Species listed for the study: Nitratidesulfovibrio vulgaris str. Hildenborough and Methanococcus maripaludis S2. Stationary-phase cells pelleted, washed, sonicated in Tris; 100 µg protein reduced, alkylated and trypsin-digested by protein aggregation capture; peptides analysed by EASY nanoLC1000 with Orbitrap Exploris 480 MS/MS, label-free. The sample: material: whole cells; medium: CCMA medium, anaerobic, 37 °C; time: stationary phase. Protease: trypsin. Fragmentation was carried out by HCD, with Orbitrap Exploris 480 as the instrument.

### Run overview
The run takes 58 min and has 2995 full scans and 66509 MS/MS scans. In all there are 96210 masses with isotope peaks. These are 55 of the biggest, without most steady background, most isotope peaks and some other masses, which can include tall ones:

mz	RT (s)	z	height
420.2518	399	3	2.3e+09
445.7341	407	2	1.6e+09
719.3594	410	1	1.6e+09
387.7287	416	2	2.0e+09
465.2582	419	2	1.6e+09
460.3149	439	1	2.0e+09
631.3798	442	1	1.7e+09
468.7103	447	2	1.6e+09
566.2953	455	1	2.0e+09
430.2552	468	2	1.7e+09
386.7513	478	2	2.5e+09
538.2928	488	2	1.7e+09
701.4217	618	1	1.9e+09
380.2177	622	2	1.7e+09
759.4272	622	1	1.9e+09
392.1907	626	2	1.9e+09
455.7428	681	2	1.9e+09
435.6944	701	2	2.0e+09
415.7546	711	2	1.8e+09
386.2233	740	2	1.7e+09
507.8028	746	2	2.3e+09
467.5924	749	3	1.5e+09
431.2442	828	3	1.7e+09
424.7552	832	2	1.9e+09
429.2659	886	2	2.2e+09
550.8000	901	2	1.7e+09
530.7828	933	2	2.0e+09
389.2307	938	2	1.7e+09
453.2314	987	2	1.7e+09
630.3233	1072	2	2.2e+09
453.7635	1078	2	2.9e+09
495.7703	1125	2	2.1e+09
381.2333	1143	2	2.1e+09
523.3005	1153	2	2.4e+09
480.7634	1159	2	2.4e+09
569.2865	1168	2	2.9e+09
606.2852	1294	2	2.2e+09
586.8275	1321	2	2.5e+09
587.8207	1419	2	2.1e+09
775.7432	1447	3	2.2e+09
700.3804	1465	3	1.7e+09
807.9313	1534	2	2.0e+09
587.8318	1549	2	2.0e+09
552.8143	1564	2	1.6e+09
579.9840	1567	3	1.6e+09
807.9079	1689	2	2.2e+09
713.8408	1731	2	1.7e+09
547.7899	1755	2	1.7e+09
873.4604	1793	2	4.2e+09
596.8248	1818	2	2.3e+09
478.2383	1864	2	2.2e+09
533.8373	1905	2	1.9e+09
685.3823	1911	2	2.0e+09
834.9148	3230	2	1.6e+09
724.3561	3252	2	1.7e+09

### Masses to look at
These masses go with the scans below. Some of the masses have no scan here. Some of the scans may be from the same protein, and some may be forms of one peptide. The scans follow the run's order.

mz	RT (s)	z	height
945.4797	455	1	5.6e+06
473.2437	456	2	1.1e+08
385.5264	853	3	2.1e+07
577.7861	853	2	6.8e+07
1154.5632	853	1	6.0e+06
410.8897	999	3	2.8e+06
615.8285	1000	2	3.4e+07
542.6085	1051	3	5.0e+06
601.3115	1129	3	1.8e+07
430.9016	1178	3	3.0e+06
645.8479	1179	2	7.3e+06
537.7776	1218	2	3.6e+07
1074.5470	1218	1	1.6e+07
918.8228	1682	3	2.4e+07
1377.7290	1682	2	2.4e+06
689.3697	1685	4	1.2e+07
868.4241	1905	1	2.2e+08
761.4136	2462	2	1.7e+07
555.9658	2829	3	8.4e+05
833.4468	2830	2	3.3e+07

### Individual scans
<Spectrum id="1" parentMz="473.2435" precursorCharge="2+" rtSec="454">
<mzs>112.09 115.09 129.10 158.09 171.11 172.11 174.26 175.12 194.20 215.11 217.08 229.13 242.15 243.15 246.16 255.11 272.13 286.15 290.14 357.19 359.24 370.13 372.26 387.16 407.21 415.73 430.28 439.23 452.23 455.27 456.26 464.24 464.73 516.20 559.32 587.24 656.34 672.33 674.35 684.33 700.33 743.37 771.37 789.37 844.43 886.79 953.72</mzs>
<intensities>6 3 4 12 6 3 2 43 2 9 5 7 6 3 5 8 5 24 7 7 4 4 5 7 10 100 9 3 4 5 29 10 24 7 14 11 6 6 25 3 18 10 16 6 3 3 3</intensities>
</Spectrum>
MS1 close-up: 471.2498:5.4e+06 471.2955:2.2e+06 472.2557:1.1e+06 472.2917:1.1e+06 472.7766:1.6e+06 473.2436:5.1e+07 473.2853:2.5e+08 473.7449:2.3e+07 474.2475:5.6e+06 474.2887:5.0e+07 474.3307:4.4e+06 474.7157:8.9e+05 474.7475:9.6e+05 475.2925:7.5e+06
Matched peaks: {"R-NH3 immonium": 112.09, "y1-NH3": 158.09, "y1": 175.12, "y2-NH3": 229.13, "y2": 246.16, "b2-NH3": 255.11, "b2": 272.13, "y3": 359.24, "b3-NH3": 370.13, "b3": 387.16, "y7-NH3^2": 407.21, "y7^2": 415.73, "y4": 430.28, "precursor-H2O^2": 464.24, "precursor-NH3^2": 464.73, "b4": 516.20, "y5": 559.32, "b5": 587.24, "y6-H2O": 656.34, "y6": 674.35, "b6": 700.33, "a7": 743.37, "b7": 771.37}
Candidate: DRDEAIAR, probability 0.99
From: Aldehyde dehydrogenase (NADP) family protein (DVU_3294, Q725Y0, Nitratidesulfovibrio vulgaris)

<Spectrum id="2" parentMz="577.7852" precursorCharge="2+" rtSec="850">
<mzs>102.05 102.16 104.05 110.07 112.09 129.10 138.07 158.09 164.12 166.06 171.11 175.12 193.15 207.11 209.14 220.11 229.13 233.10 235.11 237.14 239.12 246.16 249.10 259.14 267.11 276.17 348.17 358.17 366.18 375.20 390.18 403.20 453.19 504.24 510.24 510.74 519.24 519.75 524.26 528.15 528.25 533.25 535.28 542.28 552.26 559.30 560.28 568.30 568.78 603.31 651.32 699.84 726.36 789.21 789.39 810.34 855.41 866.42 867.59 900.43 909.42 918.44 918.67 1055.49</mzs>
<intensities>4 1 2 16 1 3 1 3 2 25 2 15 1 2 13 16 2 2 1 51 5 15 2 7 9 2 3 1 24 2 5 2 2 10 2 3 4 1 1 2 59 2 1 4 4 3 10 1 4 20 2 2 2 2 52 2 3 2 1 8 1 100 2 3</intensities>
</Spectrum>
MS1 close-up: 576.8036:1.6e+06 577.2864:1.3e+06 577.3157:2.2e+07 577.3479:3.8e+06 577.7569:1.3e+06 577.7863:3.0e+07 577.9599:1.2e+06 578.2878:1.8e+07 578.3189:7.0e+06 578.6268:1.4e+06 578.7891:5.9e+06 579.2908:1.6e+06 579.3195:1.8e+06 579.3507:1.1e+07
Matched peaks: {"H immonium": 110.07, "R-NH3 immonium": 112.09, "y1-NH3": 158.09, "y1": 175.12, "a2": 209.14, "y2-NH3": 229.13, "b2": 237.14, "int. HE-CO": 239.12, "y2": 246.16, "int. HE-H2O": 249.10, "int. HE": 267.11, "b3-H2O": 348.17, "y3-NH3": 358.17, "b3": 366.18, "y3": 375.20, "int. HEW": 453.19, "y4": 504.24, "y8-H2O^2": 519.24, "a4": 524.26, "y8^2": 528.25, "b4": 552.26, "precursor-H2O^2": 568.78, "y5": 603.31, "b5": 651.32, "y6": 789.39, "y7-H2O": 900.43, "b7": 909.42, "y7": 918.44, "y8": 1055.49}
Candidate: VHEWVEEAR, probability 0.99
From: Aldehyde dehydrogenase (NADP) family protein (DVU_3294, Q725Y0, Nitratidesulfovibrio vulgaris)

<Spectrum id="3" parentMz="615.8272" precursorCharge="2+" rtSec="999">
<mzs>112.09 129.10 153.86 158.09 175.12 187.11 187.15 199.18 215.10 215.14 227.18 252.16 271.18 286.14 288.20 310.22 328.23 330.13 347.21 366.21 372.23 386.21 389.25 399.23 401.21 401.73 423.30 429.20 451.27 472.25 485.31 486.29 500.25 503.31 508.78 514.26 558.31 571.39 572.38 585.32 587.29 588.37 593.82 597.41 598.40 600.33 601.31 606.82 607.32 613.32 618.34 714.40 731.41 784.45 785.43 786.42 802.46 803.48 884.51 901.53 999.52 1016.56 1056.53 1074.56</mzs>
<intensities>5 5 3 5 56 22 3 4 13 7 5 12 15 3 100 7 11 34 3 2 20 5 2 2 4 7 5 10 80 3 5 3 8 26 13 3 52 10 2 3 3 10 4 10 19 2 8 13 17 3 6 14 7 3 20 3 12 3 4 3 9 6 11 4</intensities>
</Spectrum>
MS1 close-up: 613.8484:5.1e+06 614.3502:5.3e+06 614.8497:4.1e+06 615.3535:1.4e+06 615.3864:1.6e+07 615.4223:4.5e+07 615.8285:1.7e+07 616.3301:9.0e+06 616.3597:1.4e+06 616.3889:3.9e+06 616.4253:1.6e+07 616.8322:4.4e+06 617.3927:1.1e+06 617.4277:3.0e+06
Matched peaks: {"R-NH3 immonium": 112.09, "y1-NH3": 158.09, "y1": 175.12, "a2": 187.11, "b2": 215.10, "int. DVA": 286.14, "b3": 330.13, "y6^2": 366.21, "int. DVAL": 399.23, "y7^2": 401.73, "b4": 429.20, "y8^2": 451.27, "y4": 503.31, "y9^2": 508.78, "y10^2": 558.31, "y5-H2O": 600.33, "y5-NH3": 601.31, "precursor-H2O^2": 606.82, "precursor-NH3^2": 607.32, "b6": 613.32, "y5": 618.34, "y6-NH3": 714.40, "y6": 731.41, "y7-H2O": 784.45, "y7-NH3": 785.43, "y7": 802.46, "y8-NH3": 884.51, "y8": 901.53, "y9-NH3": 999.52, "y9": 1016.56, "b10": 1056.53}
Candidate: DVDVALDTARR, probability 0.99
From: Aldehyde dehydrogenase (NADP) family protein (DVU_3294, Q725Y0, Nitratidesulfovibrio vulgaris)

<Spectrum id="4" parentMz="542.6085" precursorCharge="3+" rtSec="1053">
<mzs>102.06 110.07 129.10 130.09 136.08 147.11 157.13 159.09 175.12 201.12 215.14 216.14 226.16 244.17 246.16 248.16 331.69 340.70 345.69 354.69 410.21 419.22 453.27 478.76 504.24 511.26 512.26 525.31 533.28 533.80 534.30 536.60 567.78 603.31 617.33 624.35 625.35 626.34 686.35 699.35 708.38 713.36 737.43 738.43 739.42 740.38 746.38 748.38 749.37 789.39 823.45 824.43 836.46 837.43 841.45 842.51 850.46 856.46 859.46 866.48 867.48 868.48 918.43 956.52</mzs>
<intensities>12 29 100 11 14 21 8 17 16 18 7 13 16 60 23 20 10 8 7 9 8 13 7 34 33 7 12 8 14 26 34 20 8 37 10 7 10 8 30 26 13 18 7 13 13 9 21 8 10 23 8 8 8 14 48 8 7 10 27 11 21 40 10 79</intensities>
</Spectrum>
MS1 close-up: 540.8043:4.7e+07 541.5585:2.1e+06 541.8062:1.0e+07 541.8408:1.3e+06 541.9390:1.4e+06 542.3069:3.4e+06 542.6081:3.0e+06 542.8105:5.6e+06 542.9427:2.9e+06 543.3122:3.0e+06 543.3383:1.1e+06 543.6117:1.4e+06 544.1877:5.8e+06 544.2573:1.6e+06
Relative to scan 2, the neutral mass is about 471.25 Da heavier. The peaks in common include that scan's y1, y2, y4, y5, y6 and y7. Shifted by that mass: scan 2's b2 to 708.38 (b6 here), b3 to 837.43 (b7 here).
Matched peaks: {"a1": 102.06, "H immonium": 110.07, "W immonium": 159.09, "y1": 175.12, "a2": 201.12, "y2": 246.16, "b6-H2O^2": 345.69, "b6^2": 354.69, "b7-H2O^2": 410.21, "b7^2": 419.22, "y4": 504.24, "b8^2": 512.26, "precursor-H2O^3": 536.60, "y5": 603.31, "y11^2": 699.35, "b6": 708.38, "y12-NH3^2": 740.38, "y6": 789.39, "b7": 837.43, "y7": 918.43}
Candidate: EVSRVHEWVEEAR, probability 0.99
From: Aldehyde dehydrogenase (NADP) family protein (DVU_3294, Q725Y0, Nitratidesulfovibrio vulgaris)
Likely also present: KPLELMEPK, 2+, precursor 542.81. Ions: y1 147.11, b2 226.16, y2 244.17, y5 617.33, y6 746.38, b7 841.45, y7 859.46, y8 956.52

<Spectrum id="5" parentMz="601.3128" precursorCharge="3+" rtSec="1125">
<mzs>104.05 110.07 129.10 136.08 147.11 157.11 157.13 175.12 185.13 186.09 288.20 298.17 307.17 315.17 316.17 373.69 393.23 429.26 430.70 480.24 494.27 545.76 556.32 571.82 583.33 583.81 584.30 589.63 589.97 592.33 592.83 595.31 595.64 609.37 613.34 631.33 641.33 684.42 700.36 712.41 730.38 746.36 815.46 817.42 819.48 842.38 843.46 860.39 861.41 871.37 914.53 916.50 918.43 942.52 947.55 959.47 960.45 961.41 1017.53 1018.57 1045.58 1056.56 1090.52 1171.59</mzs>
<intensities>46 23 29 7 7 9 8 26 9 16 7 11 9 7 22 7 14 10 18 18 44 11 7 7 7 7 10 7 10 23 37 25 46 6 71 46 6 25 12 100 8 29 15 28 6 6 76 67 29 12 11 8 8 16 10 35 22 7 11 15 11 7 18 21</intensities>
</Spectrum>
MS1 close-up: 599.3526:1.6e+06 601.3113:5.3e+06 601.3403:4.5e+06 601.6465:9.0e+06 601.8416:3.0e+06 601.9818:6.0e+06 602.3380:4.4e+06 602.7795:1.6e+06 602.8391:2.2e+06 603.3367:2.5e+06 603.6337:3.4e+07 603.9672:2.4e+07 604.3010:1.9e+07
Matched peaks: {"M immonium": 104.05, "H immonium": 110.07, "y1-H2O": 157.11, "y1": 175.12, "int. NA": 186.09, "b6-H2O^2": 298.17, "y5-H2O^2": 307.17, "y5^2": 316.17, "y6^2": 373.69, "y3": 393.23, "y7^2": 430.70, "y8^2": 480.24, "y4": 494.27, "y9^2": 545.76, "b5": 556.32, "precursor-H2O^3": 595.31, "precursor-NH3^3": 595.64, "b6": 613.34, "y5": 631.33, "a7": 684.42, "b7": 712.41, "y6": 746.36, "a8": 815.46, "b8": 843.46, "a9": 914.53, "b9": 942.52, "y8": 959.47, "b10": 1056.56, "y9": 1090.52, "b11": 1171.59}
Candidate: RLNATGVMVNDHTAFR, probability 0.99
From: Aldehyde dehydrogenase (NADP) family protein (DVU_3294, Q725Y0, Nitratidesulfovibrio vulgaris)

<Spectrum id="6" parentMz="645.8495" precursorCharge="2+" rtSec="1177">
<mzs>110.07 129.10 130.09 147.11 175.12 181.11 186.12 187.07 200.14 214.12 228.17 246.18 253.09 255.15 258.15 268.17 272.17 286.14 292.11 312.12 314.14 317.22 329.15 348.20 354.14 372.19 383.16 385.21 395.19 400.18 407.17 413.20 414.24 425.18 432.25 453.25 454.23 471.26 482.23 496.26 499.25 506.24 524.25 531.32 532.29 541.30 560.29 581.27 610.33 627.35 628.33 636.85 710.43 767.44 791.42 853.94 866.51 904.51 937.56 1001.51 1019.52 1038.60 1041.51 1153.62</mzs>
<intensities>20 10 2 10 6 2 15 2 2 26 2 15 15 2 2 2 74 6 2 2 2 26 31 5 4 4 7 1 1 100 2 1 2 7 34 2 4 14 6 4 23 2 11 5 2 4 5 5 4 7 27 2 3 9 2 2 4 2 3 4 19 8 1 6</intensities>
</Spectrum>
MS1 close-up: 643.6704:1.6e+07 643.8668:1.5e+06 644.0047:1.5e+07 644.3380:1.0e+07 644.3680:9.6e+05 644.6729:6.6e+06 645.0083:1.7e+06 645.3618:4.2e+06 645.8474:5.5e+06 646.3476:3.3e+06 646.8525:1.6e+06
Matched peaks: {"H immonium": 110.07, "y1": 175.12, "b2": 253.09, "y2-NH3": 255.15, "int. GPL": 268.17, "y2": 272.17, "b3": 354.14, "b4-H2O": 407.17, "b4": 425.18, "b5-H2O": 506.24, "b5": 524.25, "b6": 581.27, "precursor-H2O^2": 636.85, "y7": 767.44, "y8": 866.51, "b10-H2O": 1001.51, "b10": 1019.52, "y10": 1038.60, "y11": 1153.62}
Candidate: HDTAVGPLIDPR, probability 0.99
From: Aldehyde dehydrogenase (NADP) family protein (DVU_3294, Q725Y0, Nitratidesulfovibrio vulgaris)

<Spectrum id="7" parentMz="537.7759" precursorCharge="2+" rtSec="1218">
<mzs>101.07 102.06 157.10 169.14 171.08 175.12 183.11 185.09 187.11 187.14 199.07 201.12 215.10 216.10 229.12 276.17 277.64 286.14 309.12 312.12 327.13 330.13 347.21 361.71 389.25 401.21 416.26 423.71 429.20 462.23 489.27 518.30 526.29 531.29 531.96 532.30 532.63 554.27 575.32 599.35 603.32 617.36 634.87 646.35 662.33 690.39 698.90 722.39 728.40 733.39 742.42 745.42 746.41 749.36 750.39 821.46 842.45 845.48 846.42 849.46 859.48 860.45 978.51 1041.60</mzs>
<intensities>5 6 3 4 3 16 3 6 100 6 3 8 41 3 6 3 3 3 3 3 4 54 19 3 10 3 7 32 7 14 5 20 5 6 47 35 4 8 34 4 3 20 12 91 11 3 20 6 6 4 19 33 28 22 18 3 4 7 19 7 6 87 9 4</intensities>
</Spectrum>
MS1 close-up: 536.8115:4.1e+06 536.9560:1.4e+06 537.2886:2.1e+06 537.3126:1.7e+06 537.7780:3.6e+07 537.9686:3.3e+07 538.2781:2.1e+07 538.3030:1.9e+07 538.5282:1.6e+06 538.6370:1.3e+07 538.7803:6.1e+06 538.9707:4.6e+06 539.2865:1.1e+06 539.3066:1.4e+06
Compared with scan 3, this peptide measures about 156.10 Da lighter. The peaks in common include scan 3's b2, b3, b4 and y1. Shifted by that mass: scan 3's y4 to 347.21 (y3 here), y5 to 462.23 (y4 here), y6 to 575.32 (y5 here), y7 to 646.35 (y6 here), y8 to 745.42 (y7 here).
Matched peaks: {"y1": 175.12, "a2": 187.11, "b2": 215.10, "int. DVA": 286.14, "b3-H2O": 312.12, "b3": 330.13, "y3": 347.21, "b4": 429.20, "y4": 462.23, "y5": 575.32, "y6": 646.35, "y7-NH3": 728.40, "y7": 745.42, "y8": 860.45}
Candidate: DVDVALDTAR, probability 0.99
From: Aldehyde dehydrogenase (NADP) family protein (DVU_3294, Q725Y0, Nitratidesulfovibrio vulgaris)
Likely also present: LDPSMDGAIR, 2+, precursor 537.77. Ions: b2 229.12, y4 416.26, y5 531.29, y6 662.33, y7 749.36, y8 846.42

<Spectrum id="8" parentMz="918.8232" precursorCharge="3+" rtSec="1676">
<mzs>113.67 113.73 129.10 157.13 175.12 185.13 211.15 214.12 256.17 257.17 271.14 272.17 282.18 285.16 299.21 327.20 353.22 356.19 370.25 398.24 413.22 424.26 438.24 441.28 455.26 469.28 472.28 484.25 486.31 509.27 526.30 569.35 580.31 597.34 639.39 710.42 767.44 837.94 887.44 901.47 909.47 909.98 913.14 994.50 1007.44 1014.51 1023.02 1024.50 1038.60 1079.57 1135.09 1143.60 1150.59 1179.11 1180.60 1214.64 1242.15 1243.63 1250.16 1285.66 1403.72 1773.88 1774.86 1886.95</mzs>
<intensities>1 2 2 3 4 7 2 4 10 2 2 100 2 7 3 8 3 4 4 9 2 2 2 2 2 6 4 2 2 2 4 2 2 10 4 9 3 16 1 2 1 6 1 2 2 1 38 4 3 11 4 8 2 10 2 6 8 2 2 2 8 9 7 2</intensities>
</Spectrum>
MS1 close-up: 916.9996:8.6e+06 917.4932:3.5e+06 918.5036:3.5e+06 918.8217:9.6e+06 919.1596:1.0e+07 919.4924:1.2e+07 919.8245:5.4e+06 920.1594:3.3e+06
Against scan 6, this peptide measures about 1463.76 Da heavier. Shared peaks include scan 6's y1, y2, y7 and y10.
Matched peaks: {"a2": 157.13, "y1": 175.12, "b2": 185.13, "int. LP": 211.15, "int. AAA": 214.12, "b3": 256.17, "int. AAQ": 271.14, "y2": 272.17, "int. AAAA": 285.16, "a4": 299.21, "b4": 327.20, "a5": 370.25, "b5": 398.24, "a6": 441.28, "b6": 469.28, "a7": 569.35, "b7-NH3": 580.31, "b7": 597.34, "b8": 710.42, "y7": 767.44, "y15^2": 837.94, "b20^2": 994.50, "b21-NH3^2": 1014.51, "b21^2": 1023.02, "y10": 1038.60, "y20^2": 1079.57, "y21-NH3^2": 1135.09, "y21^2": 1143.60, "y22^2": 1179.11, "y23^2": 1214.64, "b25^2": 1242.15, "y25^2": 1285.66}
Candidate: LAAAAAQLPTGDPMRHDTAVGPLIDPR, probability 0.99
From: Aldehyde dehydrogenase (NADP) family protein (DVU_3294, Q725Y0, Nitratidesulfovibrio vulgaris)

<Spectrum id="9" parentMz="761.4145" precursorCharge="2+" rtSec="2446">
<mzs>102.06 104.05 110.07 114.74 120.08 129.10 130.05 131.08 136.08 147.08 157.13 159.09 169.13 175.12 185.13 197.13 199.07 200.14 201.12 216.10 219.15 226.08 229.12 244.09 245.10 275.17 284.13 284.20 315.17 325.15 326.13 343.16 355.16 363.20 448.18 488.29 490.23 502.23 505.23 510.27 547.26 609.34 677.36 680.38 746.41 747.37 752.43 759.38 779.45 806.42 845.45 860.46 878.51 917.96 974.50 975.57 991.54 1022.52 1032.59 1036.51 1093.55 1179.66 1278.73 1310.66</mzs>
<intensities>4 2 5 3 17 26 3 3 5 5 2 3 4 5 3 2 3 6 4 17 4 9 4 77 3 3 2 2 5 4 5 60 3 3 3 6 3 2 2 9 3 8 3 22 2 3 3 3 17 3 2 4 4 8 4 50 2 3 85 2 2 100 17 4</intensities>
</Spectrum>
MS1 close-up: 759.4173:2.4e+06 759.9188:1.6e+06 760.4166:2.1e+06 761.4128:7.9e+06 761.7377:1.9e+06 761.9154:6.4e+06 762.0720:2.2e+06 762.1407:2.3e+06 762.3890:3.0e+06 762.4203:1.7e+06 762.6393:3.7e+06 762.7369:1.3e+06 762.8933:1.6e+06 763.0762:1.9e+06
Matched peaks: {"E immonium": 102.06, "F immonium": 120.08, "int. PV-CO": 169.13, "y1": 175.12, "int. PV": 197.13, "int. EV-CO": 201.12, "a2": 216.10, "b2-H2O": 226.08, "int. EV": 229.12, "b2": 244.09, "a3": 315.17, "b3-H2O": 325.15, "b3-NH3": 326.13, "b3": 343.16, "y3": 363.20, "y9^2": 488.29, "b4": 490.23, "y4": 510.27, "b5": 547.26, "y5": 609.34, "y6": 680.38, "y7": 779.45, "y8": 878.51, "y9": 975.57, "y10": 1032.59, "y11": 1179.66, "y12": 1278.73}
Candidate: NEVFGPVVAVFSTR, probability 0.99
From: Aldehyde dehydrogenase (NADP) family protein (DVU_3294, Q725Y0, Nitratidesulfovibrio vulgaris)

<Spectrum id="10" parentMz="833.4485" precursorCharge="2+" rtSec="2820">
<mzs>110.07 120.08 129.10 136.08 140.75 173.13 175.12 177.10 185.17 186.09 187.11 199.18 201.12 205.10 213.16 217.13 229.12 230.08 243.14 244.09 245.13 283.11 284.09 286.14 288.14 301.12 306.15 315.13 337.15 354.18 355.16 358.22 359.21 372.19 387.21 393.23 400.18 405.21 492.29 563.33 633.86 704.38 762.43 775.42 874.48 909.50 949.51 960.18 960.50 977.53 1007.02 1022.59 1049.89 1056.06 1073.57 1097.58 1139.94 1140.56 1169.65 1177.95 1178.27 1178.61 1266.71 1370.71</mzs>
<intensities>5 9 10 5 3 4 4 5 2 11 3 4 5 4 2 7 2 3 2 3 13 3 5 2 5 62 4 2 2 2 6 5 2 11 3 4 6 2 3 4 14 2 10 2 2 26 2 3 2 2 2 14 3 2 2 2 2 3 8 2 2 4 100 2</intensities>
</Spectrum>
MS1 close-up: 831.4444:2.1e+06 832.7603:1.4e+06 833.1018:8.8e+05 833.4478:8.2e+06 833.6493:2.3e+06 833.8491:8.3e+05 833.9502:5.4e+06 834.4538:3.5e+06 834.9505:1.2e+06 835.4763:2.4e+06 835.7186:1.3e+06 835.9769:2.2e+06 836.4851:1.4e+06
Matched peaks: {"F immonium": 120.08, "y1": 175.12, "b2": 186.09, "int. PF-CO": 217.13, "int. ND": 230.08, "int. PF": 245.13, "b3-H2O": 283.11, "b3-NH3": 284.09, "b3": 301.12, "int. PFI": 358.22, "a4": 372.19, "y3": 393.23, "b4": 400.18, "y4": 492.29, "y5": 563.33, "y11^2": 633.86, "int. PFIFQA": 704.38, "y7": 762.43, "y8": 909.50, "y9": 1022.59, "y10": 1169.65, "y11": 1266.71}
Candidate: ANDVPFIFQAAVFAR, probability 0.99
From: Aldehyde dehydrogenase (NADP) family protein (DVU_3294, Q725Y0, Nitratidesulfovibrio vulgaris)

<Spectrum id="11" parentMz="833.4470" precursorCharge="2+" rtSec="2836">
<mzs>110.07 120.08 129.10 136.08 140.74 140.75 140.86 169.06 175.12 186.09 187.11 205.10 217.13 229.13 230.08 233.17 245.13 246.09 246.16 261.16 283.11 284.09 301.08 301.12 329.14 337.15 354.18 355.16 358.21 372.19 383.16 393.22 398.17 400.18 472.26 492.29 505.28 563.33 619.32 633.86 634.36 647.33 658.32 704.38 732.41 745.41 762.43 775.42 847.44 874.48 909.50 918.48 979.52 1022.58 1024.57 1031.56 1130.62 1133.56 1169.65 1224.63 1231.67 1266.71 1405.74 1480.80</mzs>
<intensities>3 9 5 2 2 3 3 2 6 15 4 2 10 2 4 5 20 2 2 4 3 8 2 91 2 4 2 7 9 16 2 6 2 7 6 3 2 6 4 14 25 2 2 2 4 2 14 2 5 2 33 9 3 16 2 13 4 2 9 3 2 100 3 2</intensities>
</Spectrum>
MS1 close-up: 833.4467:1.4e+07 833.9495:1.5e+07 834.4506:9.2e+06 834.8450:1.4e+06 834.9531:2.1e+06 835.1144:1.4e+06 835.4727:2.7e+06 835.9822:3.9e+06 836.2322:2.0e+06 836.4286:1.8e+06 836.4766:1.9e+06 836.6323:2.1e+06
The same precursor as scan 10 and at about the same time. Shared peaks include scan 10's y4, y5, y7, y8, y9, y10, y11 and y11^2.
Matched peaks: {"F immonium": 120.08, "b2-NH3": 169.06, "y1": 175.12, "b2": 186.09, "int. PF-CO": 217.13, "y2-NH3": 229.13, "int. ND": 230.08, "int. PF": 245.13, "y2": 246.16, "b3-H2O": 283.11, "b3-NH3": 284.09, "b3": 301.12, "int. NDV": 329.14, "int. PFI": 358.21, "a4": 372.19, "b4-NH3": 383.16, "y3": 393.22, "b4": 400.18, "y4": 492.29, "int. PFIF": 505.28, "y5": 563.33, "y11^2": 633.86, "y6": 634.36, "int. PFIFQA": 704.38, "y7-NH3": 745.41, "y7": 762.43, "y8": 909.50, "y9": 1022.58, "y10": 1169.65, "y11": 1266.71, "y13": 1480.80}
Candidate: ANDVPFIFQAAVFAR, probability 0.99
From: Aldehyde dehydrogenase (NADP) family protein (DVU_3294, Q725Y0, Nitratidesulfovibrio vulgaris)
Likely also present: LFSSTVLADLFPAER, 2+, precursor 833.46. Ions: b2 261.16, y4 472.26, y5 619.32, y6 732.41, y7 847.44, y8 918.48, y9 1031.56, y10 1130.62, y11 1231.67, y13 1405.74

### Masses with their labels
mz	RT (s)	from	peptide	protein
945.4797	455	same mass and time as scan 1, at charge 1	DRDEAIAR	Aldehyde dehydrogenase (NADP) family protein (Q725Y0)
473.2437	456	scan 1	DRDEAIAR	Aldehyde dehydrogenase (NADP) family protein (Q725Y0)
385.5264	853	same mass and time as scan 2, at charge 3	VHEWVEEAR	Aldehyde dehydrogenase (NADP) family protein (Q725Y0)
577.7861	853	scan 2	VHEWVEEAR	Aldehyde dehydrogenase (NADP) family protein (Q725Y0)
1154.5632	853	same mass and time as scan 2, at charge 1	VHEWVEEAR	Aldehyde dehydrogenase (NADP) family protein (Q725Y0)
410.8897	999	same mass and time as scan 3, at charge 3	DVDVALDTARR	Aldehyde dehydrogenase (NADP) family protein (Q725Y0)
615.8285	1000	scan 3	DVDVALDTARR	Aldehyde dehydrogenase (NADP) family protein (Q725Y0)
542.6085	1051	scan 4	EVSRVHEWVEEAR	Aldehyde dehydrogenase (NADP) family protein (Q725Y0)
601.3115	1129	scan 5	RLNATGVMVNDHTAFR	Aldehyde dehydrogenase (NADP) family protein (Q725Y0)
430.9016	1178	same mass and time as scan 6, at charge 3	HDTAVGPLIDPR	Aldehyde dehydrogenase (NADP) family protein (Q725Y0)
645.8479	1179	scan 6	HDTAVGPLIDPR	Aldehyde dehydrogenase (NADP) family protein (Q725Y0)
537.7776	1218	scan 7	DVDVALDTAR	Aldehyde dehydrogenase (NADP) family protein (Q725Y0)
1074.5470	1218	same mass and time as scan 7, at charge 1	DVDVALDTAR	Aldehyde dehydrogenase (NADP) family protein (Q725Y0)
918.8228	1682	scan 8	LAAAAAQLPTGDPMRHDTAVGPLIDPR	Aldehyde dehydrogenase (NADP) family protein (Q725Y0)
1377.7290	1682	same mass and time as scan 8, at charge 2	LAAAAAQLPTGDPMRHDTAVGPLIDPR	Aldehyde dehydrogenase (NADP) family protein (Q725Y0)
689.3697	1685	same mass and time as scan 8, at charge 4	LAAAAAQLPTGDPMRHDTAVGPLIDPR	Aldehyde dehydrogenase (NADP) family protein (Q725Y0)
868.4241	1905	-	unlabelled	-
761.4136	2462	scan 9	NEVFGPVVAVFSTR	Aldehyde dehydrogenase (NADP) family protein (Q725Y0)
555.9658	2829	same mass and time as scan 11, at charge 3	ANDVPFIFQAAVFAR	Aldehyde dehydrogenase (NADP) family protein (Q725Y0)
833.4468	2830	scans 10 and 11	ANDVPFIFQAAVFAR	Aldehyde dehydrogenase (NADP) family protein (Q725Y0)

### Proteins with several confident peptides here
- Scans 1, 2, 3, 4, 5, 6, 7, 8, 9, 10 and 11: 10 peptides of Aldehyde dehydrogenase (NADP) family protein (DVU_3294, Q725Y0, Nitratidesulfovibrio vulgaris). These scans cover residues 288-327 and 362-424 of its 464 residues.